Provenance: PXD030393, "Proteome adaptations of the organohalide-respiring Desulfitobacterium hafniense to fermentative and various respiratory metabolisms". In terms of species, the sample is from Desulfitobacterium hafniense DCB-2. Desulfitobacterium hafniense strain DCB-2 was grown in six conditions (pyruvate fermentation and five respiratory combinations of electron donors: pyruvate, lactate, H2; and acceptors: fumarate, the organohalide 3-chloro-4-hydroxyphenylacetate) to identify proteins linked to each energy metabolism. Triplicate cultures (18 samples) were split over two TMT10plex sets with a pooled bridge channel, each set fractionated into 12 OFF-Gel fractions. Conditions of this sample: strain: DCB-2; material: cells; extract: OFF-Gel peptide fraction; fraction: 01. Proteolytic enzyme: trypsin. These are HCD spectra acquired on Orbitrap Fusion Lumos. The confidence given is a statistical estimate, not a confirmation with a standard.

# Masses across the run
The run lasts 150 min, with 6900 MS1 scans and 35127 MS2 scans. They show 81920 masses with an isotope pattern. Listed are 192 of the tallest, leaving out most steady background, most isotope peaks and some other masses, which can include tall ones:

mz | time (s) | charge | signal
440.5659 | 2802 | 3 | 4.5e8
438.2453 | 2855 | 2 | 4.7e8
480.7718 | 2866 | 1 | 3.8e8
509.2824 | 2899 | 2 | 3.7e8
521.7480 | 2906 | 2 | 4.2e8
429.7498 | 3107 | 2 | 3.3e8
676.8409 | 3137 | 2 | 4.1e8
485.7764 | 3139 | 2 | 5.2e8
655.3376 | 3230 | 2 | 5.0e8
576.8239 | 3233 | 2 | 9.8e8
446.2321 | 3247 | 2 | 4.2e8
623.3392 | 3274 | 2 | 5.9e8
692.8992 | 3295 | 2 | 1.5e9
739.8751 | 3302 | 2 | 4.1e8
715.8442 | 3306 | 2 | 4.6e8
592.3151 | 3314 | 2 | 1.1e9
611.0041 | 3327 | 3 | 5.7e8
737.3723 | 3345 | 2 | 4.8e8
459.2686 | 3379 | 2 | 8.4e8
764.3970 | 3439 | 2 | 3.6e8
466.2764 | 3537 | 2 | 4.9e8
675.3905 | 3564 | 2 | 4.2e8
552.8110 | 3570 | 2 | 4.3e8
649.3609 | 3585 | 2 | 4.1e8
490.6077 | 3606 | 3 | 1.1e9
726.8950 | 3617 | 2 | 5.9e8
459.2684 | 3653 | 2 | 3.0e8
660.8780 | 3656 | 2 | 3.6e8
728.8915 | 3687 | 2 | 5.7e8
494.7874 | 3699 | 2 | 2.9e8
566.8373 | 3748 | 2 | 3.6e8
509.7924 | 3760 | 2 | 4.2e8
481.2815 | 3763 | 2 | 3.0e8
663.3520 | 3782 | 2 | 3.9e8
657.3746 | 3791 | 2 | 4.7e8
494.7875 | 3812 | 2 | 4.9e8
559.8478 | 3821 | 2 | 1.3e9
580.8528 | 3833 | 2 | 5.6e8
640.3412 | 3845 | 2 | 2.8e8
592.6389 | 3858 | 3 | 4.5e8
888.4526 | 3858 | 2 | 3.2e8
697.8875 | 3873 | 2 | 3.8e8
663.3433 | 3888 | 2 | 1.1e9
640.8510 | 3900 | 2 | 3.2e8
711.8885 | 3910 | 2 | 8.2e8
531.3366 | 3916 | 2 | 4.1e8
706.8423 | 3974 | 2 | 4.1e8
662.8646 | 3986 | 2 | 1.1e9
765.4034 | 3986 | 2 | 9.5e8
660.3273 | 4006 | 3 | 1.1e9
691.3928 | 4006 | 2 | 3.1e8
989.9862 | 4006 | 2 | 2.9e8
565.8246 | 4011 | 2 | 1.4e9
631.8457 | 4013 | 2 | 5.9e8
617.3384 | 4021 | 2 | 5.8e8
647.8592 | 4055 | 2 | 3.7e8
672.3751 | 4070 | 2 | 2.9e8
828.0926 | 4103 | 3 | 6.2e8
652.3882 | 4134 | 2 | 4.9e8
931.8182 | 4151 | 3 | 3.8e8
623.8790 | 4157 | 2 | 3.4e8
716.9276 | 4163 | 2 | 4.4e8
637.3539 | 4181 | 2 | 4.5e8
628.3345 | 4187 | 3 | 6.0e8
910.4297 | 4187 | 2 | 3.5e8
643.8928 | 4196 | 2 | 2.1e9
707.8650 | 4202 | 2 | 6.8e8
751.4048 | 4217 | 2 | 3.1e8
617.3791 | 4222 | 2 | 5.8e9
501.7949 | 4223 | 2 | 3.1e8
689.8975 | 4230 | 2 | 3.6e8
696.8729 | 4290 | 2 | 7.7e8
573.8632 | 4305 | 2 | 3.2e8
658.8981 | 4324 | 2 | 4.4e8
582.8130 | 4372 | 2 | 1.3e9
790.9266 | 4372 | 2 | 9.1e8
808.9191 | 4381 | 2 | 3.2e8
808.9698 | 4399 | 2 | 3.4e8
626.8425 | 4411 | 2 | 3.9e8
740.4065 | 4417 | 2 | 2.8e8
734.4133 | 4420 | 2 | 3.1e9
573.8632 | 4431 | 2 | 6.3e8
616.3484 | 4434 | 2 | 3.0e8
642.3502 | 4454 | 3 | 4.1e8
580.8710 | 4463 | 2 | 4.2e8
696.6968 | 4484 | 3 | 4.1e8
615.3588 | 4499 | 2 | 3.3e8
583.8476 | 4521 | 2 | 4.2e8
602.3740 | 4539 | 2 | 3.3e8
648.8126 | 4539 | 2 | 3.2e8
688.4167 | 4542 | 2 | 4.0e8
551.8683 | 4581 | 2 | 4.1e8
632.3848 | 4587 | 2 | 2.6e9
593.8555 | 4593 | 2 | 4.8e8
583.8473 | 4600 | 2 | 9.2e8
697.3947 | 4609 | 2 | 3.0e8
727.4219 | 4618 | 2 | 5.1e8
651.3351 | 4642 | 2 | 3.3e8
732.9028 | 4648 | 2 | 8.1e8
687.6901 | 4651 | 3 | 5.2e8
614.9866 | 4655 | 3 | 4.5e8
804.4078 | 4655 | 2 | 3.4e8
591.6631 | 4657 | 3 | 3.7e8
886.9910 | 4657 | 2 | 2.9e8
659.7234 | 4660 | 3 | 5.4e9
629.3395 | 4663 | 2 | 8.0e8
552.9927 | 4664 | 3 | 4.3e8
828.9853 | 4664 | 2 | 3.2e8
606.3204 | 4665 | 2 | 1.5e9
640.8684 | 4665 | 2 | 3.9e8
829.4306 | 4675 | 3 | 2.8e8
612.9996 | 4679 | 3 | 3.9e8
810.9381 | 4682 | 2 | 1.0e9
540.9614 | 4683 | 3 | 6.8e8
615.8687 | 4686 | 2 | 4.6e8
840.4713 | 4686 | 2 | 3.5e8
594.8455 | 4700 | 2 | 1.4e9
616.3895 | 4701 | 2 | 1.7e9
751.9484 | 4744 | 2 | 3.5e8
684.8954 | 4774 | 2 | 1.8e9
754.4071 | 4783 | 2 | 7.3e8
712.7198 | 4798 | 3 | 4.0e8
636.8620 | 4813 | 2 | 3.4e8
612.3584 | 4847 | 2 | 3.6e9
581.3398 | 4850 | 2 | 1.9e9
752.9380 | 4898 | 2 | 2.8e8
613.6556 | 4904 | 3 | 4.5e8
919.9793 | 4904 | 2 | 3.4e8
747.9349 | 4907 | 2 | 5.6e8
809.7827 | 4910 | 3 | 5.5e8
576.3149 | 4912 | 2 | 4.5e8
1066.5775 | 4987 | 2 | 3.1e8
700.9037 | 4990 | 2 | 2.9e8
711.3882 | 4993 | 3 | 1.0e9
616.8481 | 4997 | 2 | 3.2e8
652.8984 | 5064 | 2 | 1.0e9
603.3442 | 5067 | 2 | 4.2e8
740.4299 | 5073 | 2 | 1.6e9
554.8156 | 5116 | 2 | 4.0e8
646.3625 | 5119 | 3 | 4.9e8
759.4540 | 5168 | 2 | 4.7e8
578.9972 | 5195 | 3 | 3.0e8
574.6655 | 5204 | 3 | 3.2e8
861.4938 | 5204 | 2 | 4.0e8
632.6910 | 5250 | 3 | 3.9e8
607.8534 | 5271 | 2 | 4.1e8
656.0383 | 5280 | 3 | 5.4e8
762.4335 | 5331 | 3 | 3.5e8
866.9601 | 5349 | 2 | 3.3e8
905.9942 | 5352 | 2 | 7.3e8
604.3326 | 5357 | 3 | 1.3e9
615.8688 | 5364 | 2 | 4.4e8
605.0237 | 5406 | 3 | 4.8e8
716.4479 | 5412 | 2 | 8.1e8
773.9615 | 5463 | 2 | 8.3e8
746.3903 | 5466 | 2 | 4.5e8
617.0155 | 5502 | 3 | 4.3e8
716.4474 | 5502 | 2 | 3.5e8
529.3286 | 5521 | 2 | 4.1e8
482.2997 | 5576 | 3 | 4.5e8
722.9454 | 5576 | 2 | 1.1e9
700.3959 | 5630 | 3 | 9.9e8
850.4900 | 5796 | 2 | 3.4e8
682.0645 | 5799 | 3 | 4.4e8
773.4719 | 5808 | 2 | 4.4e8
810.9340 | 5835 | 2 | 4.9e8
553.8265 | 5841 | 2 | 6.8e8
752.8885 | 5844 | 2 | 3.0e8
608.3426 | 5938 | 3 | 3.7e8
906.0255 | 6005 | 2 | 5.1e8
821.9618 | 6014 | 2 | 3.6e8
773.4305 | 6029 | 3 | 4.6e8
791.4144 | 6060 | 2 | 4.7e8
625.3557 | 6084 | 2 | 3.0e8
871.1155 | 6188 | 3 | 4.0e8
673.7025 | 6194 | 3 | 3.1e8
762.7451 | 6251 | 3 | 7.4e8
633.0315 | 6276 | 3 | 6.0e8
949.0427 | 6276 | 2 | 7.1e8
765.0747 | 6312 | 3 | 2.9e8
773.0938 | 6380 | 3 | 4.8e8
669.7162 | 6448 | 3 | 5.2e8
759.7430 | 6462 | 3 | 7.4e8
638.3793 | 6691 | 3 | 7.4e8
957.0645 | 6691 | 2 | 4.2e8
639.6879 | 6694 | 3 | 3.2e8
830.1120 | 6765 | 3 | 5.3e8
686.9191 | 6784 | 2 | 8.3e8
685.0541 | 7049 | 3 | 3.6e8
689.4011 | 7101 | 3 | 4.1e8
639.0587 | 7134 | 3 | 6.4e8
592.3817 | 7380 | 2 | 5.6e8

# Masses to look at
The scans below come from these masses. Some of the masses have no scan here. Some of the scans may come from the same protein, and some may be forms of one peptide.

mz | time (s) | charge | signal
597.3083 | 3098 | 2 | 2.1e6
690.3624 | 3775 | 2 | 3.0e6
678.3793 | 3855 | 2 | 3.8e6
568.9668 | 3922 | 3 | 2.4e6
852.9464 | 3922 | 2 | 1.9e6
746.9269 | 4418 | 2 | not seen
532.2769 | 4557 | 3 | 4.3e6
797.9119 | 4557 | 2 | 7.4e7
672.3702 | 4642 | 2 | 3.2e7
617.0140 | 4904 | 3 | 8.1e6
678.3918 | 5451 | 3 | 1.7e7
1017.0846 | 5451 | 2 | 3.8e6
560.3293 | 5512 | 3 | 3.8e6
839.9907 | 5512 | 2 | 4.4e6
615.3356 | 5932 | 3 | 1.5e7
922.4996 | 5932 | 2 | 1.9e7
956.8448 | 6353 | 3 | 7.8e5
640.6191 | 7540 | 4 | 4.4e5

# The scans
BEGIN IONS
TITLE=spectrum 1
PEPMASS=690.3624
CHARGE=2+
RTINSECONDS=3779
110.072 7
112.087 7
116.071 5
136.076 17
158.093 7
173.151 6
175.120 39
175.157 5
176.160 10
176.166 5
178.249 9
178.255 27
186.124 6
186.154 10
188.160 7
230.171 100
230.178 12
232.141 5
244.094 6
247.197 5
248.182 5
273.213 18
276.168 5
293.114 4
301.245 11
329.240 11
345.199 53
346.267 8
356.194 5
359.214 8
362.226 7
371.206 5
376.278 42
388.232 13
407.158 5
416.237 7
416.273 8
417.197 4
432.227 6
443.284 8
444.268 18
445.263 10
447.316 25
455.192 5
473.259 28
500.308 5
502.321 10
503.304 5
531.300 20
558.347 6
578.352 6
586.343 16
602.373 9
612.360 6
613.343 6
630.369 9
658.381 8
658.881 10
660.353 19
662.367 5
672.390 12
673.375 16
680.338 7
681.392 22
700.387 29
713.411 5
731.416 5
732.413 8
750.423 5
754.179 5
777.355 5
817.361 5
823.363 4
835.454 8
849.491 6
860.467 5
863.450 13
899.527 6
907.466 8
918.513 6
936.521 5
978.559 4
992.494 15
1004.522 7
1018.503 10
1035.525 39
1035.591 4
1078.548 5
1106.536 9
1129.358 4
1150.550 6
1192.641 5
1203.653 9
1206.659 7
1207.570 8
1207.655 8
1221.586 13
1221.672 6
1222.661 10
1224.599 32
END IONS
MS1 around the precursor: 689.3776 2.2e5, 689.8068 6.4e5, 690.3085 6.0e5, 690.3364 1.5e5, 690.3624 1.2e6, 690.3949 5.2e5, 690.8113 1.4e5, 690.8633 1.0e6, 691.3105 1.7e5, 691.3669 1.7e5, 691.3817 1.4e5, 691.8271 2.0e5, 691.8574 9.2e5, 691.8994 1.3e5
Top hit: [TMT6plex]-DQINYENVR, 99%
Protein: NLP/P60 protein (Dhaf_2593, B8FVB1)
Fragment ions: [(230.171, "tag ion"), (345.199, "b1"), (175.120, "y1"), (1035.525, "y8"), (700.387, "b4"), (473.259, "b2"), (136.076, "immonium Y"), (586.343, "b3"), (992.494, "b6"), (388.232, "y3"), (863.450, "b5"), (672.390, "a4"), (1018.503, "y8-NH3"), (445.263, "a2"), (1106.536, "b7"), (835.454, "a5"), (907.466, "y7"), (112.087, "immonium R-NH3"), (158.093, "y1-NH3"), (680.338, "y5"), (558.347, "a3"), (1078.548, "a7"), (777.355, "y6-NH3"), (371.206, "y3-NH3"), (356.194, "int. QIN"), (407.158, "int. NYE")]

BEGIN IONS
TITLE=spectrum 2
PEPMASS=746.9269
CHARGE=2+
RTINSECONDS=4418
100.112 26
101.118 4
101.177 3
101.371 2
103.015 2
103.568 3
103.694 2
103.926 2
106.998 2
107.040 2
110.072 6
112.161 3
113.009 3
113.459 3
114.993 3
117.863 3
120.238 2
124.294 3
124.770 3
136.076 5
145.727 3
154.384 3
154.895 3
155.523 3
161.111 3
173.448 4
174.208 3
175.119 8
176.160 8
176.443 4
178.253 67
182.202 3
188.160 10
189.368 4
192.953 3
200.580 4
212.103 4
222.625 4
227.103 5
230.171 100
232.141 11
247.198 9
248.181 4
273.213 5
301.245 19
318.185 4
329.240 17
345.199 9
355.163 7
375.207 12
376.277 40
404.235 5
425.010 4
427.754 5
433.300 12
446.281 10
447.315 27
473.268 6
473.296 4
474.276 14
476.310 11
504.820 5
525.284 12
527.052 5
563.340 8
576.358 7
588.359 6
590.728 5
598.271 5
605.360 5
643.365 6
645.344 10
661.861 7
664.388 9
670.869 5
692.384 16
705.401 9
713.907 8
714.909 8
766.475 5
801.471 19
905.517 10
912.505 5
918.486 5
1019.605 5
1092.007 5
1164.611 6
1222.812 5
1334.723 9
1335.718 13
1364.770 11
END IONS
Top hit: [TMT6plex]-VFSEPEQAK[TMT6plex], 99%
Protein: Phosphoribosylamine--glycine ligase (purD, B8FP07)
Fragment ions: [(230.171, "tag ion"), (376.277, "y1"), (447.315, "y2"), (801.471, "y5"), (301.245, "a1"), (329.240, "b1"), (692.384, "b4"), (476.310, "b2"), (664.388, "a4"), (563.340, "b3"), (355.163, "int. PEQ"), (1164.611, "y8"), (918.486, "b6"), (912.505, "y6-H2O")]

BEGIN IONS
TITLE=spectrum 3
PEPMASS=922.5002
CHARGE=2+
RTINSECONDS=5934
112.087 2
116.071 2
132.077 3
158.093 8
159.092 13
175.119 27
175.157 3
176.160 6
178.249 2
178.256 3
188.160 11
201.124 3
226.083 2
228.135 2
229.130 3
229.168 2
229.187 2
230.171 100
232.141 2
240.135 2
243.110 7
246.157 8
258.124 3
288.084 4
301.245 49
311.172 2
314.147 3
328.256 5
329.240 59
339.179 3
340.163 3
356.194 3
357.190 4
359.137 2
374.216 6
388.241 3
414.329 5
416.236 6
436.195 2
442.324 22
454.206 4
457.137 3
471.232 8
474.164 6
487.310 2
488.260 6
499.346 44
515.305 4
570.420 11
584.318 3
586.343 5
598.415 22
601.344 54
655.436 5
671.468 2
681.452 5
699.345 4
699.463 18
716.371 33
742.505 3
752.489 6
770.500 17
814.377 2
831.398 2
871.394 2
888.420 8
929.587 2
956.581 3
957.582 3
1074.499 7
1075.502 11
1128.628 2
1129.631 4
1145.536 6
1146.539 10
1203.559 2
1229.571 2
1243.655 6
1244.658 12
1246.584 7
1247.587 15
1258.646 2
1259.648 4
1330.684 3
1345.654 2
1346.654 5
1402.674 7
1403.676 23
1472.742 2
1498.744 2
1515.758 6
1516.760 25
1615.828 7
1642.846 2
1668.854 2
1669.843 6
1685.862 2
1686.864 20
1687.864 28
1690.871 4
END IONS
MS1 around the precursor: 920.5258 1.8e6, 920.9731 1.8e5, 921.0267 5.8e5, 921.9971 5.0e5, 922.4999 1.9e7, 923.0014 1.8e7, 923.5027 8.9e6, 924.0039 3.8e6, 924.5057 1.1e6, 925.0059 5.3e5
Top hit: [TMT6plex]-VLGVTAWGDDLNQAR, 99%
Protein: Phosphoribosylamine--glycine ligase (purD, B8FP07)
Fragment ions: [(230.171, "tag ion"), (329.240, "b1"), (601.344, "y5"), (301.245, "a1"), (499.346, "b3"), (716.371, "y6"), (175.119, "y1"), (442.324, "b2"), (598.415, "b4"), (699.463, "b5"), (770.500, "b6"), (159.092, "immonium W"), (570.420, "a4"), (471.232, "y4-NH3"), (158.093, "y1-NH3"), (888.420, "y8"), (246.157, "y2"), (1402.674, "y13"), (1246.584, "y11"), (243.110, "int. NQ"), (1074.499, "y9"), (474.164, "int. WGDD"), (1145.536, "y10"), (752.489, "b6-H2O"), (1515.758, "y14"), (1243.655, "b10"), (374.216, "y3"), (488.260, "y4"), (414.329, "a2"), (681.452, "b5-H2O"), (288.084, "int. GDD"), (699.345, "y6-NH3"), (357.190, "y3-NH3"), (584.318, "y5-NH3"), (229.130, "y2-NH3"), (957.582, "b7 M+1"), (956.581, "b7"), (356.194, "int. LNQ"), (742.505, "a6"), (201.124, "int. VT"), (258.124, "int. AW"), (314.147, "int. NQA"), (1498.744, "y14-NH3"), (228.135, "int. LN"), (112.087, "immonium R-NH3"), (1128.628, "b9"), (1345.654, "y12"), (814.377, "y7-NH3"), (359.137, "int. WGD"), (671.468, "a5"), (831.398, "y7"), (871.394, "y8-NH3")]

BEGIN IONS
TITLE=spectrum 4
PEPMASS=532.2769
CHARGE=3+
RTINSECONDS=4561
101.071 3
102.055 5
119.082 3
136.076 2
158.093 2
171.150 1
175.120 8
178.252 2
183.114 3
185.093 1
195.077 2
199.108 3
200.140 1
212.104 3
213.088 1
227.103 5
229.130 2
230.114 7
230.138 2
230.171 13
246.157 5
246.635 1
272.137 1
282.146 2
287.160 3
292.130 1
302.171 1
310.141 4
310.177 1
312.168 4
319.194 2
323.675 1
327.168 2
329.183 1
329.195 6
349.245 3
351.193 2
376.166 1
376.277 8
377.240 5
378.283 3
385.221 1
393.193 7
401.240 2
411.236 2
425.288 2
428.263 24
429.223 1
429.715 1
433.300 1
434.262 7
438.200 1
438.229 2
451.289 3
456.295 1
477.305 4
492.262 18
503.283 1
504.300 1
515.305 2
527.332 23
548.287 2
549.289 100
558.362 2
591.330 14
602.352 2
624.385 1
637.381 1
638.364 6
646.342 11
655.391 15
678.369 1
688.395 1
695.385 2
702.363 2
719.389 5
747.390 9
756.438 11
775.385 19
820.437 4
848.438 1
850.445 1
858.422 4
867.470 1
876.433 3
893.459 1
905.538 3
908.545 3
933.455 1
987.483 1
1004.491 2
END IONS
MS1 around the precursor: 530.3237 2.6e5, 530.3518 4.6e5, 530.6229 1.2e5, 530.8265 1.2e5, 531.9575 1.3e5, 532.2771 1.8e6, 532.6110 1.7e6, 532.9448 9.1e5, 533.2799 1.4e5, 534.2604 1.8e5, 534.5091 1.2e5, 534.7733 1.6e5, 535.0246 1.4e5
Top hit: [TMT6plex]-FGDPETQVVM[Oxidation]AR, 99%
Protein: Phosphoribosylamine--glycine ligase (purD, B8FP07)
Fragment ions: [(549.289, "b3"), (428.263, "y4-CH4SO"), (527.332, "y5-CH4SO"), (775.385, "b5"), (492.262, "y4"), (655.391, "y6-CH4SO"), (591.330, "y5"), (230.171, "tag ion"), (756.438, "y7-CH4SO"), (646.342, "b4"), (747.390, "a5"), (175.120, "y1"), (434.262, "b2"), (393.193, "y3"), (230.114, "int. TQ"), (329.195, "y3-CH4SO"), (227.103, "int. PE"), (719.389, "y6"), (102.055, "immonium E"), (377.240, "b1"), (246.157, "y2"), (858.422, "b6-H2O"), (820.437, "y7"), (101.071, "immonium Q"), (212.104, "int. TQ-H2O"), (876.433, "b6"), (199.108, "int. PE-CO"), (349.245, "a1"), (158.093, "y1-NH3"), (702.363, "y6-NH3"), (229.130, "y2-NH3"), (1004.491, "b7"), (185.093, "int. DP-CO"), (213.088, "int. DP"), (246.635, "y4(2+)"), (848.438, "a6"), (329.183, "int. TQV"), (376.166, "y3-NH3")]

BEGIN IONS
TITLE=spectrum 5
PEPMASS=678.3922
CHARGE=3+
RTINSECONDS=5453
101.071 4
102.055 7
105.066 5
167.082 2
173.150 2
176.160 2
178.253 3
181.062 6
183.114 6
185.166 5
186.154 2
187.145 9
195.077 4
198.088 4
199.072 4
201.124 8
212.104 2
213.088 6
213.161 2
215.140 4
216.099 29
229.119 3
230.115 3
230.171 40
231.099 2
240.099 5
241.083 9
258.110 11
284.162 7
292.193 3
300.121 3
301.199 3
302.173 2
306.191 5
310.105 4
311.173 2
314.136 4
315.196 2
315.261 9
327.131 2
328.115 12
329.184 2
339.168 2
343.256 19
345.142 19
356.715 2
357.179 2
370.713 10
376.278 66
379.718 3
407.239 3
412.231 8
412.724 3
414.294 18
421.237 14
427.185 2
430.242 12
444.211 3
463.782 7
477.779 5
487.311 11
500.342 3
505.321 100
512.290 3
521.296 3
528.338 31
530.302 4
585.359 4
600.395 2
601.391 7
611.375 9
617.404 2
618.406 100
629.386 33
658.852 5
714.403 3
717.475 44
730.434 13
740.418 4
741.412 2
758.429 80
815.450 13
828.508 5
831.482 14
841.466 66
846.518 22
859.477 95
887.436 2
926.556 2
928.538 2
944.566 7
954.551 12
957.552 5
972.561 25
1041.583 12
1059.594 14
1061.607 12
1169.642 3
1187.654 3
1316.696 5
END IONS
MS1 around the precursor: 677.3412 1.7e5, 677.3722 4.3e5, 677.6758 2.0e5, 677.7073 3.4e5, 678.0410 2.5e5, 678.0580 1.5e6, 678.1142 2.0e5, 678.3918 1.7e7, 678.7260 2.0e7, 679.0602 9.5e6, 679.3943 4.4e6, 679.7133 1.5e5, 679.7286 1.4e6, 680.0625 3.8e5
Top hit: [TMT6plex]-IANTETISQEVIEK[TMT6plex], 99%
Protein: Transcriptional regulator, LysR family (Dhaf_0263, B8G0R2)
Fragment ions: [(618.406, "y3"), (505.321, "y2"), (859.477, "b6"), (758.429, "b5"), (376.278, "y1"), (841.466, "b6-H2O"), (717.475, "y4"), (230.171, "tag ion"), (629.386, "b4"), (528.338, "b3"), (216.099, "int. NT"), (972.561, "b7"), (846.518, "y5"), (345.142, "int. NTE"), (343.256, "b1"), (414.294, "b2"), (831.482, "a6"), (1059.594, "b8"), (730.434, "a5"), (954.551, "b7-H2O"), (1061.607, "y7"), (1041.583, "b8-H2O"), (258.110, "int. QE"), (487.311, "y2-H2O"), (187.145, "int. TI-CO"), (611.375, "b4-H2O"), (315.261, "a1"), (201.124, "int. IS"), (601.391, "a4"), (102.055, "immonium E"), (944.566, "a7"), (284.162, "int. TIS-H2O"), (213.088, "int. TE-H2O"), (183.114, "int. IS-H2O"), (828.508, "y5-H2O"), (957.552, "y6-NH3"), (240.099, "int. QE-H2O"), (1316.696, "b10"), (185.166, "int. VI-CO"), (215.140, "int. TI"), (101.071, "immonium Q"), (740.418, "b5-H2O"), (198.088, "int. NT-H2O"), (229.119, "int. EV"), (230.115, "int. QE-CO"), (1187.654, "b9"), (444.211, "int. SQEV"), (500.342, "a3"), (1169.642, "b9-H2O"), (231.099, "int. TE"), (339.168, "int. QEV-H2O"), (302.173, "int. TIS"), (357.179, "int. QEV"), (329.184, "int. ISQ"), (327.131, "int. NTE-H2O"), (311.173, "int. ISQ-H2O"), (600.395, "y3-H2O"), (213.161, "int. VI")]

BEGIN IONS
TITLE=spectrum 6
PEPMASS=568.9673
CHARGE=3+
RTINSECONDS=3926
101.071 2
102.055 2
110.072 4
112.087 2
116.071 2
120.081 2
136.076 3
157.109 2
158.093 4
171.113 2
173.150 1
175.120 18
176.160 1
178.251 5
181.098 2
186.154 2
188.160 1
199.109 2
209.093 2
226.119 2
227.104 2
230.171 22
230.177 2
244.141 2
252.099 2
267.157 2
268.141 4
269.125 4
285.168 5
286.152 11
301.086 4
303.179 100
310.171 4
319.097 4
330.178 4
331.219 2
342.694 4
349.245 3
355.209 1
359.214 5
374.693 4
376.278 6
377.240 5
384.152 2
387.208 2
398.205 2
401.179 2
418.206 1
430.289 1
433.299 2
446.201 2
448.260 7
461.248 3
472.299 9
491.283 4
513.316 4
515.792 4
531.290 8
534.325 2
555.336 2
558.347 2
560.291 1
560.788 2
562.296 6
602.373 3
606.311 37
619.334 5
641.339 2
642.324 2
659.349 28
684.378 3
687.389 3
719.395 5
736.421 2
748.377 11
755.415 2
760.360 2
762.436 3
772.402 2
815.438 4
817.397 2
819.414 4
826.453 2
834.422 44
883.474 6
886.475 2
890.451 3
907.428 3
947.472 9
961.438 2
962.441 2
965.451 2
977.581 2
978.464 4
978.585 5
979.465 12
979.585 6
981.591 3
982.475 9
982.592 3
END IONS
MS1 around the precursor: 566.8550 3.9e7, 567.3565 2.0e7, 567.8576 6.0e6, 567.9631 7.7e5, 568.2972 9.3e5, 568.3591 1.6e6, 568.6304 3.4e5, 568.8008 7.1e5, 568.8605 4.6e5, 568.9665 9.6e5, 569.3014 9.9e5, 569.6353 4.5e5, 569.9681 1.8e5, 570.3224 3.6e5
Top hit: [TMT6plex]-EIM[Oxidation]EAAGVPTAQSR, 98%
Protein: Phosphoribosylamine--glycine ligase (purD, B8FP07)
Fragment ions: [(659.349, "y6"), (230.171, "tag ion"), (175.120, "y1"), (748.377, "b4"), (472.299, "b2"), (947.472, "b7"), (562.296, "y5"), (883.474, "b7-CH4SO"), (359.214, "b1"), (619.334, "b3"), (815.438, "y8"), (819.414, "b5"), (158.093, "y1-NH3"), (330.178, "y6(2+)"), (461.248, "y4"), (684.378, "b4-CH4SO"), (890.451, "b6"), (826.453, "b6-CH4SO"), (102.055, "immonium E"), (755.415, "b5-CH4SO"), (112.087, "immonium R-NH3"), (886.475, "y9"), (157.109, "y1-H2O"), (331.219, "a1"), (555.336, "b3-CH4SO"), (398.205, "int. PTAQ"), (101.071, "immonium Q"), (642.324, "y6-NH3"), (641.339, "y6-H2O"), (244.141, "y2-H2O")]

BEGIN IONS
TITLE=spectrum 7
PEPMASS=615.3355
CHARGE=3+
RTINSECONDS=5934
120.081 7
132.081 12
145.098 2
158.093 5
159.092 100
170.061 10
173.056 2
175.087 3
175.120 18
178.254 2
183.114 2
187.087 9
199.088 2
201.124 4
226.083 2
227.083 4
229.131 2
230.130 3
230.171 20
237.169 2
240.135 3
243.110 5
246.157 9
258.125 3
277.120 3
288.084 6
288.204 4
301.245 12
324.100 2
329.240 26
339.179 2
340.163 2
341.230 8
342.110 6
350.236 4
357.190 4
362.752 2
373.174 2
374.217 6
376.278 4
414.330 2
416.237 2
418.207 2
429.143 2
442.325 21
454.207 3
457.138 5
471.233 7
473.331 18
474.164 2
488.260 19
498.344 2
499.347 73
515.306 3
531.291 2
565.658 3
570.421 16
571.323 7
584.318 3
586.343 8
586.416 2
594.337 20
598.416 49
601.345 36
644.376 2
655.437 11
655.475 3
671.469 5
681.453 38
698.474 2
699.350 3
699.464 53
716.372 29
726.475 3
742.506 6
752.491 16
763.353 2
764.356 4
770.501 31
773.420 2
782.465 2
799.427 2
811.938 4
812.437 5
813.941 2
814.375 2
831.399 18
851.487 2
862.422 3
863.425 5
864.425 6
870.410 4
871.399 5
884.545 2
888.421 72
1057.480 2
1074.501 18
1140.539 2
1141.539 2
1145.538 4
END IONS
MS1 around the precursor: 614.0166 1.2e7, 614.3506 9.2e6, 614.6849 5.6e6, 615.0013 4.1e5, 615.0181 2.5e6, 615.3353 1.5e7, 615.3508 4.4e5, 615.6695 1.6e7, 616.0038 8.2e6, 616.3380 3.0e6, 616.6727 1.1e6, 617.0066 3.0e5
The same neutral mass as scan 3, at another charge and at about the same time. Shared peaks include that scan's y3, y4, y5, y6, y7, y8, y9 and y10.
Top hit: [TMT6plex]-VLGVTAWGDDLNQAR, 99%
Protein: Phosphoribosylamine--glycine ligase (purD, B8FP07)
Fragment ions: [(159.092, "immonium W"), (499.347, "b3"), (888.421, "y8"), (699.464, "b5"), (598.416, "b4"), (681.453, "b5-H2O"), (601.345, "y5"), (770.501, "b6"), (716.372, "y6"), (329.240, "b1"), (442.325, "b2"), (230.171, "tag ion"), (488.260, "y4"), (1074.501, "y9"), (175.120, "y1"), (831.399, "y7"), (570.421, "a4"), (752.491, "b6-H2O"), (301.245, "a1"), (246.157, "y2"), (471.233, "y4-NH3"), (742.506, "a6"), (288.084, "int. GDD"), (374.217, "y3"), (671.469, "a5"), (243.110, "int. NQ"), (158.093, "y1-NH3"), (871.399, "y8-NH3"), (870.410, "y8-H2O"), (201.124, "int. VT"), (1145.538, "y10"), (357.190, "y3-NH3"), (230.130, "int. AW-CO"), (699.350, "y6-NH3"), (258.125, "int. AW"), (584.318, "y5-NH3"), (414.330, "a2"), (474.164, "int. WGDD"), (1057.480, "y9-NH3"), (814.375, "y7-NH3"), (183.114, "int. VT-H2O"), (173.056, "int. GD"), (229.131, "y2-NH3")]

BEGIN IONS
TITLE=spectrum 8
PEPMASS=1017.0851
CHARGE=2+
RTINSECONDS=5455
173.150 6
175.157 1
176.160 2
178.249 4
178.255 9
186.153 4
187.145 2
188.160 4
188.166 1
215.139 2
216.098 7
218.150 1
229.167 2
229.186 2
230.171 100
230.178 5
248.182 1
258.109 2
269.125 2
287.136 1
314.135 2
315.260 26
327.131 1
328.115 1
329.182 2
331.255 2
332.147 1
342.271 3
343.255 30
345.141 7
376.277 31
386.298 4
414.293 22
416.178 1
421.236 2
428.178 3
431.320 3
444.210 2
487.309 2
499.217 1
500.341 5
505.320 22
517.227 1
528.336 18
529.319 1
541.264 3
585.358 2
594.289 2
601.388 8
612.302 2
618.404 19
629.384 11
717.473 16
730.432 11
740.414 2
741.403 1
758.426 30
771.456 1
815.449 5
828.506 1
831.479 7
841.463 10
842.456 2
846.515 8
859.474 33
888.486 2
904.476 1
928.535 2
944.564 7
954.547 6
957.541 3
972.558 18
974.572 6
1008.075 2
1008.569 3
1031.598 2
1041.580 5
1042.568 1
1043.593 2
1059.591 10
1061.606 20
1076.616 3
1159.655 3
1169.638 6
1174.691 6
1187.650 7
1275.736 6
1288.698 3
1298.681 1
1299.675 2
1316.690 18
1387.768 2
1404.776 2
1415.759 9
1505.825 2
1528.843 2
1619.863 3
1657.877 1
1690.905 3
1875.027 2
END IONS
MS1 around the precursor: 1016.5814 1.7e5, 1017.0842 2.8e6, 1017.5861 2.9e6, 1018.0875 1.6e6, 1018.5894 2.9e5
Same neutral mass as scan 5, in a different charge state and at about the same time. Shared peaks include that scan's b9, b10, y1, y2, y3, y4, y5 and y7.
Top hit: [TMT6plex]-IANTETISQEVIEK[TMT6plex], 99%
Protein: Transcriptional regulator, LysR family (Dhaf_0263, B8G0R2)
Fragment ions: [(230.171, "tag ion"), (859.474, "b6"), (376.277, "y1"), (343.255, "b1"), (758.426, "b5"), (315.260, "a1"), (414.293, "b2"), (505.320, "y2"), (1061.606, "y7"), (618.404, "y3"), (972.558, "b7"), (1316.690, "b10"), (528.336, "b3"), (717.473, "y4"), (730.432, "a5"), (629.384, "b4"), (841.463, "b6-H2O"), (1059.591, "b8"), (1415.759, "b11"), (846.515, "y5"), (601.388, "a4"), (345.141, "int. NTE"), (216.098, "int. NT"), (831.479, "a6"), (1187.650, "b9"), (944.564, "a7"), (974.572, "y6"), (954.547, "b7-H2O"), (1275.736, "y9"), (1169.638, "b9-H2O"), (1174.691, "y8"), (500.341, "a3"), (1041.580, "b8-H2O"), (386.298, "a2"), (1008.569, "precursor-NH3(2+)"), (1288.698, "a10"), (1690.905, "y13"), (1159.655, "a9"), (1619.863, "y12"), (957.541, "y6-NH3"), (487.309, "y2-H2O"), (258.109, "int. QE"), (1404.776, "y10"), (1043.593, "y7-H2O"), (1528.843, "b12"), (740.414, "b5-H2O"), (444.210, "int. SQEV"), (1008.075, "precursor-H2O(2+)"), (1299.675, "b10-NH3"), (329.182, "int. ISQ"), (1505.825, "y11"), (1387.768, "a11"), (269.125, "int. ANT-H2O"), (215.139, "int. TI"), (1031.598, "a8"), (314.135, "int. TET-H2O"), (187.145, "int. TI-CO"), (327.131, "int. NTE-H2O"), (332.147, "int. TET"), (828.506, "y5-H2O"), (1298.681, "b10-H2O"), (416.178, "int. ANTE"), (1042.568, "b8-NH3"), (287.136, "int. ANT"), (1657.877, "b13"), (741.403, "b5-NH3")]

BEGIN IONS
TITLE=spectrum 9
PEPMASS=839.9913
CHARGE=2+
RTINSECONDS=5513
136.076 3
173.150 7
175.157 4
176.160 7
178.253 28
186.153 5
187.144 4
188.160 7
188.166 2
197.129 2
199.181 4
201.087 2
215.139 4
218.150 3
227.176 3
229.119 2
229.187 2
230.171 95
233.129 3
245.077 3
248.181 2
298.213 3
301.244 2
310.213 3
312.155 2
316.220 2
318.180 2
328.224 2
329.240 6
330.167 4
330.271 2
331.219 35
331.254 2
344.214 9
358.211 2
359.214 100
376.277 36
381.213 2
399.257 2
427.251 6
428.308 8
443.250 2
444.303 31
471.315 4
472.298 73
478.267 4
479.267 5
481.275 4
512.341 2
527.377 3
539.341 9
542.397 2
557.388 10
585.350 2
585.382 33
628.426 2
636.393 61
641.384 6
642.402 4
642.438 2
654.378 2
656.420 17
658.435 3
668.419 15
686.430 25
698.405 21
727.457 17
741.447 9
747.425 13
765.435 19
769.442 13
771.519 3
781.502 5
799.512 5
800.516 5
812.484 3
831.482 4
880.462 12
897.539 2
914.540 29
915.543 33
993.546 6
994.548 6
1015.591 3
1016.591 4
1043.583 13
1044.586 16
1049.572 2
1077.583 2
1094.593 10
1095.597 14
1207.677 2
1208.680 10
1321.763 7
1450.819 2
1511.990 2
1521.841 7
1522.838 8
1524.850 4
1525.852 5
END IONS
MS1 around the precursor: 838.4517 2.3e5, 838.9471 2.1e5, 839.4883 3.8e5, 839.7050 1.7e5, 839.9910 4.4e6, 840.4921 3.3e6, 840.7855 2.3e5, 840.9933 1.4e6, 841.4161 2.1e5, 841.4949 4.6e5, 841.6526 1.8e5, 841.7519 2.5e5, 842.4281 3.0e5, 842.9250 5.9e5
Top hit: [TMT6plex]-EIITIDEPYK[TMT6plex], 99%
Protein: Flagellar Assembly Protein A N-terminal region domain-containing protein (Dhaf_4099, B8FTL6)
Fragment ions: [(359.214, "b1"), (230.171, "tag ion"), (472.298, "b2"), (636.393, "y3"), (376.277, "y1"), (331.219, "a1"), (585.382, "b3"), (915.543, "b6 M+1"), (444.303, "a2"), (914.540, "b6"), (686.430, "b4"), (765.435, "y4"), (1044.586, "b7 M+1"), (668.419, "b4-H2O"), (747.425, "y4-H2O"), (1043.583, "b7"), (880.462, "y5"), (557.388, "a3"), (1094.593, "y7"), (539.341, "y2"), (994.548, "y6 M+1"), (993.546, "y6"), (781.502, "b5-H2O"), (799.512, "b5"), (330.167, "int. TID"), (1016.591, "a7 M+1"), (215.139, "int. IT"), (831.482, "precursor-NH3(2+)"), (199.181, "int. II-CO"), (187.144, "int. IT-CO"), (136.076, "immonium Y"), (771.519, "a5"), (1015.591, "a7"), (245.077, "int. DE"), (310.213, "int. IIT-H2O"), (658.435, "a4"), (227.176, "int. II"), (1207.677, "y8"), (443.250, "int. ITID"), (197.129, "int. IT-H2O"), (328.224, "int. IIT"), (229.119, "int. ID"), (312.155, "int. TID-H2O")]

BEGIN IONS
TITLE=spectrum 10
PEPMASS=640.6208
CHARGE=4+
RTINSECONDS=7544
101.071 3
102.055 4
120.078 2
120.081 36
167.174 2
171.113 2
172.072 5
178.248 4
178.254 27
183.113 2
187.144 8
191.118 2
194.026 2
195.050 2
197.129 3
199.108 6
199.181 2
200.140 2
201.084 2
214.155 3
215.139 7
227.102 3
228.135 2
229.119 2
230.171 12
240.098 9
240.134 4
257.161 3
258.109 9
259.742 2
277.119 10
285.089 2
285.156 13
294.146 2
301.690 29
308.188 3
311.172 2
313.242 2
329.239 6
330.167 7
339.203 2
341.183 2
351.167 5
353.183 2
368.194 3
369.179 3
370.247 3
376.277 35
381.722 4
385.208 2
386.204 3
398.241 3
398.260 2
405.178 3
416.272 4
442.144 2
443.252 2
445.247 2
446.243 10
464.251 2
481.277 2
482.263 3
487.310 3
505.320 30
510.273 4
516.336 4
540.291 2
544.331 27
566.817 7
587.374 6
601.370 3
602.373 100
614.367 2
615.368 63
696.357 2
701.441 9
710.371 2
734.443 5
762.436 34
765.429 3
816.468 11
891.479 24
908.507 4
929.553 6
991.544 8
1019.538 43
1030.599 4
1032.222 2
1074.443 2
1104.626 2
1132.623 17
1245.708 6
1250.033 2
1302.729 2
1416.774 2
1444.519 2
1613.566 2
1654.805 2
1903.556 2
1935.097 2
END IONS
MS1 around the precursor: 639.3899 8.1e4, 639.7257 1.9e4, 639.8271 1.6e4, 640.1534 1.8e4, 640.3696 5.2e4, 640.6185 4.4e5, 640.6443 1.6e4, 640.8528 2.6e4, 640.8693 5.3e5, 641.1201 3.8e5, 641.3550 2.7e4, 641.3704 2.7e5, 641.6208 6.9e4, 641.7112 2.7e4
Top hit: [TMT6plex]-VSQAFEQIIGNITLDVPEK[TMT6plex], 99%
Protein: Flagellar Assembly Protein A N-terminal region domain-containing protein (Dhaf_4099, B8FTL6)
Fragment ions: [(602.373, "y3"), (615.368, "b4"), (1019.538, "b7"), (120.081, "immonium F"), (376.277, "y1"), (762.436, "b5"), (505.320, "y2"), (301.690, "y3(2+)"), (544.331, "b3"), (891.479, "b6"), (1132.623, "b8"), (285.156, "int. IGN"), (230.171, "tag ion"), (816.468, "y5"), (277.119, "int. FE"), (701.441, "y4"), (240.098, "int. EQ-H2O"), (258.109, "int. EQ"), (187.144, "int. IT-CO"), (991.544, "a7"), (330.167, "int. TLD"), (215.139, "int. IT"), (587.374, "a4"), (329.239, "b1"), (1245.708, "b9"), (199.108, "int. PE-CO"), (929.553, "y6"), (734.443, "a5"), (172.072, "int. GN"), (1030.599, "y7"), (416.272, "b2"), (516.336, "a3"), (102.055, "immonium E"), (101.071, "immonium Q"), (487.310, "y2-H2O"), (197.129, "int. VP"), (227.102, "int. PE"), (386.204, "int. GNIT"), (398.241, "int. IIGN"), (405.178, "int. FEQ"), (1302.729, "b10"), (200.140, "int. NI-CO"), (1104.626, "a8"), (1416.774, "b11"), (228.135, "int. NI"), (443.252, "int. ITLD"), (171.113, "int. IG"), (229.119, "int. LD"), (398.260, "b2-H2O")]

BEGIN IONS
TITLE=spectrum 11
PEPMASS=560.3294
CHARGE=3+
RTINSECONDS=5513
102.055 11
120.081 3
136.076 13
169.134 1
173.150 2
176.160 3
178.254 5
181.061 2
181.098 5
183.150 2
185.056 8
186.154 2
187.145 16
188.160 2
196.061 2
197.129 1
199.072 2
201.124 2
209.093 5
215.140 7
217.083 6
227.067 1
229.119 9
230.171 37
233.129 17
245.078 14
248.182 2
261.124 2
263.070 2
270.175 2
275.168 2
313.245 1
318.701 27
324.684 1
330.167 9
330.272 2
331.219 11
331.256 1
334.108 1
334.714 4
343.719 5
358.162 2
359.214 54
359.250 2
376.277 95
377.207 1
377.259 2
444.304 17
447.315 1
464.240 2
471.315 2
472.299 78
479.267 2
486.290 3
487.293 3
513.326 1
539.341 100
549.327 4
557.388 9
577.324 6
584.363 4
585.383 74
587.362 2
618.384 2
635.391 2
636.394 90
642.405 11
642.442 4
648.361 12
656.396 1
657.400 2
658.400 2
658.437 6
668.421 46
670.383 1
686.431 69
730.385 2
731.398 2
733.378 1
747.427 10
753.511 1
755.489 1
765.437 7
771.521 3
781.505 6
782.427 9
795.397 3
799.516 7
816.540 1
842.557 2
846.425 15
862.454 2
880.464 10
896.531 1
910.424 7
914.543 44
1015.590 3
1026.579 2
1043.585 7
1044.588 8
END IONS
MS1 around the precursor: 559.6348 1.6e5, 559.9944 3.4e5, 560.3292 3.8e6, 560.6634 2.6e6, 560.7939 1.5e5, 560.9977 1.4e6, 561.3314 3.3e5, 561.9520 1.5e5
The same neutral mass as scan 9, in a different charge state and at about the same time. Shared peaks include that scan's b5, b6, b7, y1, y2, y3, y4 and y5.
Top hit: [TMT6plex]-EIITIDEPYK[TMT6plex], 99%
Protein: Flagellar Assembly Protein A N-terminal region domain-containing protein (Dhaf_4099, B8FTL6)
Fragment ions: [(539.341, "y2"), (376.277, "y1"), (636.394, "y3"), (472.299, "b2"), (585.383, "b3"), (686.431, "b4"), (359.214, "b1"), (668.421, "b4-H2O"), (914.543, "b6"), (230.171, "tag ion"), (318.701, "y3(2+)"), (233.129, "int. PY-CO"), (444.304, "a2"), (187.145, "int. IT-CO"), (245.078, "int. DE"), (136.076, "immonium Y"), (102.055, "immonium E"), (331.219, "a1"), (880.464, "y5"), (747.427, "y4-H2O"), (229.119, "int. ID"), (330.167, "int. TID"), (557.388, "a3"), (1044.588, "b7 M+1"), (1043.585, "b7"), (765.437, "y4"), (799.516, "b5"), (215.140, "int. IT"), (658.437, "a4"), (217.083, "int. DE-CO"), (781.505, "b5-H2O"), (1015.590, "a7"), (771.521, "a5"), (201.124, "int. ID-CO"), (261.124, "int. PY"), (359.250, "y1-NH3"), (862.454, "y5-H2O"), (270.175, "y2(2+)"), (358.162, "int. IDE"), (618.384, "y3-H2O"), (896.531, "b6-H2O"), (197.129, "int. IT-H2O"), (227.067, "int. DE-H2O")]

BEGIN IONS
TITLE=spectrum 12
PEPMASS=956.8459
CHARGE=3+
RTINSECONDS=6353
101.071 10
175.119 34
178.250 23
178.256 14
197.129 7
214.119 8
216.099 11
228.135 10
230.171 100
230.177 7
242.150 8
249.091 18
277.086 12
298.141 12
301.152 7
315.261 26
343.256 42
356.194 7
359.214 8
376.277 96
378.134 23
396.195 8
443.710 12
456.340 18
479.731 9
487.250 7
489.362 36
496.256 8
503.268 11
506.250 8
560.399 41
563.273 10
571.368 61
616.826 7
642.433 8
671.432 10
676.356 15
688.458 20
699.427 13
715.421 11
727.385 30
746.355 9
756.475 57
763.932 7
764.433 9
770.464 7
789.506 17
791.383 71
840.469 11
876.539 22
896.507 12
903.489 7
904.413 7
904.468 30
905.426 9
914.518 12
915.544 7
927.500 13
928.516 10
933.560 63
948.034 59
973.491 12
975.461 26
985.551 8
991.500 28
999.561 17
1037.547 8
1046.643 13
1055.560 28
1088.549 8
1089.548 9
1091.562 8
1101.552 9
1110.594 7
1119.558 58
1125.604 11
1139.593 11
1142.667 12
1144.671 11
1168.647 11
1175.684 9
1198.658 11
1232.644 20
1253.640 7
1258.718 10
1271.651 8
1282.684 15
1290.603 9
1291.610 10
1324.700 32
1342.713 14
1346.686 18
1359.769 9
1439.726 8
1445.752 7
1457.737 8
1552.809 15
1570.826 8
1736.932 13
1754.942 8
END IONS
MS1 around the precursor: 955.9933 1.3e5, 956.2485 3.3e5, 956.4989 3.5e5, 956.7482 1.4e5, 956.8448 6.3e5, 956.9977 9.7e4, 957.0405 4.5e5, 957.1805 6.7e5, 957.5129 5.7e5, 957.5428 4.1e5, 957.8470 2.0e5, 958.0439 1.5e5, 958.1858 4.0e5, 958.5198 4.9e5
Top hit: [TMT6plex]-EM[Oxidation]GLDLSQINVTM[Oxidation]ELGSTQAIK[TMT6plex], 99%
Protein: Transcriptional regulator, LysR family (Dhaf_0263, B8G0R2)
Fragment ions: [(230.171, "tag ion"), (376.277, "y1"), (791.383, "b5"), (933.560, "y7"), (1119.558, "b8"), (560.399, "y3"), (489.362, "y2"), (904.468, "b6"), (727.385, "b5-CH4SO"), (1055.560, "b8-CH4SO"), (991.500, "b7"), (378.134, "int. TM[Oxidation]E"), (876.539, "y6"), (1232.644, "b9"), (688.458, "y4"), (1346.686, "b10"), (789.506, "y5"), (676.356, "b4"), (1282.684, "b10-CH4SO"), (927.500, "b7-CH4SO"), (1046.643, "y8"), (973.491, "b7-H2O"), (1168.647, "b9-CH4SO"), (840.469, "b6-CH4SO"), (563.273, "b3"), (671.432, "y4-NH3"), (1258.718, "y10-CH4SO"), (101.071, "immonium Q"), (1175.684, "y9"), (1101.552, "b8-H2O"), (1359.769, "y11-CH4SO"), (359.214, "b1"), (506.250, "b2"), (1091.562, "a8"), (1445.752, "b11"), (356.194, "int. QIN"), (301.152, "int. TQA"), (915.544, "y7-H2O")]

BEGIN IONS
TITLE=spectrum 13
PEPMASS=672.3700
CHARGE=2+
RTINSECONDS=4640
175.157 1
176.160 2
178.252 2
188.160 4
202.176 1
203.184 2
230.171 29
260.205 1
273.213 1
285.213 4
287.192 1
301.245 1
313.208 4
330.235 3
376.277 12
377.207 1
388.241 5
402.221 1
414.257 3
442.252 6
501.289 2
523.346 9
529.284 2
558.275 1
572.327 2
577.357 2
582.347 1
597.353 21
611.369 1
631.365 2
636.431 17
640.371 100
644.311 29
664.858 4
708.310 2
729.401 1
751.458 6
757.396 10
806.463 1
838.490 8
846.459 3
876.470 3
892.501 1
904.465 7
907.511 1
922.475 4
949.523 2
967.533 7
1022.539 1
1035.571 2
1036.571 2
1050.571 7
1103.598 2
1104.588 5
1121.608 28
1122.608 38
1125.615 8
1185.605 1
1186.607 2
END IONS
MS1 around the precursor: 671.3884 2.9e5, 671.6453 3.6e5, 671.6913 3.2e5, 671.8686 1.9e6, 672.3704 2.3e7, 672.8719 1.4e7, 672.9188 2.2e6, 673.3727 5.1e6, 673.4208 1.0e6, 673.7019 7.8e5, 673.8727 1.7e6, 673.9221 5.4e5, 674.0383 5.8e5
Top hit: [TMT6plex]-M[Oxidation]ESDLFK[TMT6plex], 90%
Protein: Phosphoribosylamine--glycine ligase (purD, B8FP07)
Fragment ions: [(640.371, "precursor-CH4SO(2+)"), (230.171, "tag ion"), (644.311, "b4-CH4SO"), (636.431, "y3"), (376.277, "y1"), (757.396, "b5-CH4SO"), (523.346, "y2"), (838.490, "y5"), (904.465, "b6-CH4SO"), (967.533, "y6"), (442.252, "b2-CH4SO"), (751.458, "y4"), (529.284, "b3-CH4SO"), (708.310, "b4"), (949.523, "y6-H2O"), (377.207, "b1")]

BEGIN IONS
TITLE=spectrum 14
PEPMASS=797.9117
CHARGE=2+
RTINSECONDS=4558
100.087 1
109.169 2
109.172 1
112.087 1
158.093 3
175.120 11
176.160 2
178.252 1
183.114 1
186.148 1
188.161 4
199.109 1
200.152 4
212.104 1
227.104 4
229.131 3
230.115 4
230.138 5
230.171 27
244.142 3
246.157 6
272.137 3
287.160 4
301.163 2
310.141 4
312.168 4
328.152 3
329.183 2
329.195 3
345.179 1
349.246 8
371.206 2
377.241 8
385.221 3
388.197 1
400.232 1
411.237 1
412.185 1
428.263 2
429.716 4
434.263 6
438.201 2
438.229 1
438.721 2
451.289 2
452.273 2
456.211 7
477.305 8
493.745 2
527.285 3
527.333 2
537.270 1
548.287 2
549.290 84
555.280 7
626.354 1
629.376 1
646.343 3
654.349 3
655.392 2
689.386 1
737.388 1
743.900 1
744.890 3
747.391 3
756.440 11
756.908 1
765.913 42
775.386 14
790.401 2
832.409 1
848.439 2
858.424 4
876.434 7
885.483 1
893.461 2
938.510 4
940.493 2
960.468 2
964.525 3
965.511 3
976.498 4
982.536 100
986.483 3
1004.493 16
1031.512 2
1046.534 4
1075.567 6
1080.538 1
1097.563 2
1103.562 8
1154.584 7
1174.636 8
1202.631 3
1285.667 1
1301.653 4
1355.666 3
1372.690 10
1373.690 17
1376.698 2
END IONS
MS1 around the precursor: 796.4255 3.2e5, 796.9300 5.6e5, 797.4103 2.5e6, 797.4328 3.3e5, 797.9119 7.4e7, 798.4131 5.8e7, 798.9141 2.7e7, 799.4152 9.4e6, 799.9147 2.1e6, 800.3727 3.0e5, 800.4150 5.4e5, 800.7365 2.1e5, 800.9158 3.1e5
The same neutral mass as scan 4, in a different charge state and at about the same time. Shared peaks include scan 4's b2, b3, b4, b5, b6, b7, y1 and y2.
Top hit: [TMT6plex]-FGDPETQVVM[Oxidation]AR, 99%
Protein: Phosphoribosylamine--glycine ligase (purD, B8FP07)
Fragment ions: [(982.536, "y9-CH4SO"), (549.290, "b3"), (765.913, "precursor-CH4SO(2+)"), (230.171, "tag ion"), (1004.493, "b7"), (775.386, "b5"), (175.120, "y1"), (756.440, "y7-CH4SO"), (1174.636, "a9"), (1103.562, "b8"), (377.241, "b1"), (349.246, "a1"), (456.211, "int. PETQ"), (555.280, "int. PETQV"), (1154.584, "y11-CH4SO"), (876.434, "b6"), (434.263, "b2"), (246.157, "y2"), (1075.567, "a8"), (1046.534, "y9"), (858.424, "b6-H2O"), (976.498, "a7"), (310.141, "int. PET-H2O"), (328.152, "int. PET"), (158.093, "y1-NH3"), (747.391, "a5"), (646.343, "b4"), (229.131, "y2-NH3"), (986.483, "b7-H2O"), (654.349, "int. PETQVV"), (1202.631, "b9"), (329.195, "y3-CH4SO"), (655.392, "y6-CH4SO"), (329.183, "int. TQV"), (428.263, "y4-CH4SO"), (848.439, "a6"), (527.333, "y5-CH4SO"), (1097.563, "y10-CH4SO"), (885.483, "y8-CH4SO"), (1285.667, "b10-CH4SO"), (112.087, "immonium R-NH3")]

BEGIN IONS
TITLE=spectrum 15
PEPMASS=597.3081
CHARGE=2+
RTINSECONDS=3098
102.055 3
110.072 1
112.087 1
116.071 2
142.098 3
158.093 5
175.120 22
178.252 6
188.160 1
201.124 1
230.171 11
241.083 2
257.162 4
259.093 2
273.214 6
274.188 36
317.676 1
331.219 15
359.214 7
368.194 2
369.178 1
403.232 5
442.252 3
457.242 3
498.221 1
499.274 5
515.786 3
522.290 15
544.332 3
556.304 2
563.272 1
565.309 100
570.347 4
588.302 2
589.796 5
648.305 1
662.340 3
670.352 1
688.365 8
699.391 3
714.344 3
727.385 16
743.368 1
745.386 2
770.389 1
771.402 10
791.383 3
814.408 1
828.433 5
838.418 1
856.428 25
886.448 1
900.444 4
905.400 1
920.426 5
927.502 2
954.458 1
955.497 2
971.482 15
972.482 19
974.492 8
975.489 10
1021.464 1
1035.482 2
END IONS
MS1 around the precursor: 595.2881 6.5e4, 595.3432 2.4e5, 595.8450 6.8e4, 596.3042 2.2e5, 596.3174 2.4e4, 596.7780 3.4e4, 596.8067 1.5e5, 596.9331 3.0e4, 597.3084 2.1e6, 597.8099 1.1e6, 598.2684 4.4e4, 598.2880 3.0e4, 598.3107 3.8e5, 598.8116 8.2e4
Top hit: [Acetyl]-M[Oxidation]EDK[TMT6plex]EVR, 25%
Protein: Wadjet protein JetD C-terminal domain-containing protein (Dhaf_0671, B8FVV0), if the peptide is right
Fragment ions: [(565.309, "precursor-CH4SO(2+)"), (274.188, "y2"), (856.428, "b5-CH4SO"), (175.120, "y1"), (727.385, "b4-CH4SO"), (230.171, "tag ion"), (920.426, "b5"), (403.232, "y3"), (158.093, "y1-NH3"), (257.162, "y2-NH3"), (791.383, "b4"), (102.055, "immonium E"), (588.302, "precursor-H2O(2+)"), (955.497, "b6-CH4SO"), (112.087, "immonium R-NH3")]

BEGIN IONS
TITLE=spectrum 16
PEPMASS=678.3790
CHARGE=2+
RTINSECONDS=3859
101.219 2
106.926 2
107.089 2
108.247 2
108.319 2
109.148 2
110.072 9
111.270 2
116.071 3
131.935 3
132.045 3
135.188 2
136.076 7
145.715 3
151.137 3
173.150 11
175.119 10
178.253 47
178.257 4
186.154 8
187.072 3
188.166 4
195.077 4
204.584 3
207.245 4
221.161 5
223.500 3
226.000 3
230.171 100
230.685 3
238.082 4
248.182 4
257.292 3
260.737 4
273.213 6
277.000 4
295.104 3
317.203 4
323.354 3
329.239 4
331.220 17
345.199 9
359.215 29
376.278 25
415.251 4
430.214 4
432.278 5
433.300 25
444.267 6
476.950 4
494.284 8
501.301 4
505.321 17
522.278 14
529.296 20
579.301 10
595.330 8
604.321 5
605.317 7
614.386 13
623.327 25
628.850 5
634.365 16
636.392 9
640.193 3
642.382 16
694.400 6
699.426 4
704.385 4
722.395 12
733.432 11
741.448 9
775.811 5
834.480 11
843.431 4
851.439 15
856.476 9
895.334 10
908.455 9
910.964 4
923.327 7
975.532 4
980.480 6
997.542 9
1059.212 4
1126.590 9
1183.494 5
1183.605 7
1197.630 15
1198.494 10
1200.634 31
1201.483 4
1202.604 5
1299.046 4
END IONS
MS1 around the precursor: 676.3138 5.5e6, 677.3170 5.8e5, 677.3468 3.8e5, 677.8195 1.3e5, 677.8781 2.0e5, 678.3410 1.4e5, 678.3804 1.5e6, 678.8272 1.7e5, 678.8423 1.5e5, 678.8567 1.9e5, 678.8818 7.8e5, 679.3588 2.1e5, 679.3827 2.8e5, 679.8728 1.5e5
Top hit: [TMT6plex]-EYTVEEK[TMT6plex], 99%
Protein: NLP/P60 protein (Dhaf_2593, B8FVB1)
Fragment ions: [(230.171, "tag ion"), (359.215, "b1"), (376.278, "y1"), (623.327, "b3"), (505.321, "y2"), (331.220, "a1"), (634.365, "y3"), (851.439, "b5"), (522.278, "b2"), (722.395, "b4"), (733.432, "y4"), (834.480, "y5"), (997.542, "y6"), (494.284, "a2"), (595.330, "a3"), (136.076, "immonium Y"), (605.317, "b3-H2O"), (980.480, "b6"), (694.400, "a4"), (704.385, "b4-H2O")]

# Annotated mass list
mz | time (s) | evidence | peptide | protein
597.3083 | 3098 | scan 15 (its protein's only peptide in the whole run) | [Acetyl]-M[Oxidation]EDK[TMT6plex]EVR (only a guess) | Wadjet protein JetD C-terminal domain-containing protein (B8FVV0), if the peptide is right (rests on one peptide)
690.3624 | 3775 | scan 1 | [TMT6plex]-DQINYENVR | NLP/P60 protein (B8FVB1)
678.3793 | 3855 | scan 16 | [TMT6plex]-EYTVEEK[TMT6plex] | NLP/P60 protein (B8FVB1)
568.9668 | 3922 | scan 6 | [TMT6plex]-EIM[Oxidation]EAAGVPTAQSR | purD
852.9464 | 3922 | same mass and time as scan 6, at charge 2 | [TMT6plex]-EIM[Oxidation]EAAGVPTAQSR | purD
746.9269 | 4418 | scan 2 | [TMT6plex]-VFSEPEQAK[TMT6plex] | purD
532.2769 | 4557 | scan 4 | [TMT6plex]-FGDPETQVVM[Oxidation]AR | purD
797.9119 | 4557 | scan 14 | [TMT6plex]-FGDPETQVVM[Oxidation]AR | purD
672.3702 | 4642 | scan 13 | [TMT6plex]-M[Oxidation]ESDLFK[TMT6plex] | purD
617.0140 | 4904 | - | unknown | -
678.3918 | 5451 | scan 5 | [TMT6plex]-IANTETISQEVIEK[TMT6plex] | Transcriptional regulator, LysR family (B8G0R2)
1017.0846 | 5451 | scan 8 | [TMT6plex]-IANTETISQEVIEK[TMT6plex] | Transcriptional regulator, LysR family (B8G0R2)
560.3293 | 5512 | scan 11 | [TMT6plex]-EIITIDEPYK[TMT6plex] | Flagellar Assembly Protein A N-terminal region domain-containing protein (B8FTL6)
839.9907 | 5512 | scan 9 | [TMT6plex]-EIITIDEPYK[TMT6plex] | Flagellar Assembly Protein A N-terminal region domain-containing protein (B8FTL6)
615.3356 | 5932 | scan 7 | [TMT6plex]-VLGVTAWGDDLNQAR | purD
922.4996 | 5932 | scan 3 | [TMT6plex]-VLGVTAWGDDLNQAR | purD
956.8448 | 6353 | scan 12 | [TMT6plex]-EM[Oxidation]GLDLSQINVTM[Oxidation]ELGSTQAIK[TMT6plex] | Transcriptional regulator, LysR family (B8G0R2)
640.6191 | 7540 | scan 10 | [TMT6plex]-VSQAFEQIIGNITLDVPEK[TMT6plex] | Flagellar Assembly Protein A N-terminal region domain-containing protein (B8FTL6)

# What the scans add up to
- Scans 1 and 16: 2 peptides of NLP/P60 protein (Dhaf_2593, B8FVB1). These scans cover residues 98-106 and 211-217 of its 476 residues.
- Scans 2, 3, 4, 6, 7, 13 and 14: 5 peptides of Phosphoribosylamine--glycine ligase (purD, B8FP07). These scans cover residues 108-130, 287-305 and 379-393 of its 419 residues.
- Scans 5, 8 and 12: 2 peptides of Transcriptional regulator, LysR family (Dhaf_0263, B8G0R2). These scans cover residues 126-139 and 211-232 of its 322 residues.
- Scans 9, 10 and 11: 2 peptides of Flagellar Assembly Protein A N-terminal region domain-containing protein (Dhaf_4099, B8FTL6). These scans cover residues 461-479 and 571-580 of its 598 residues.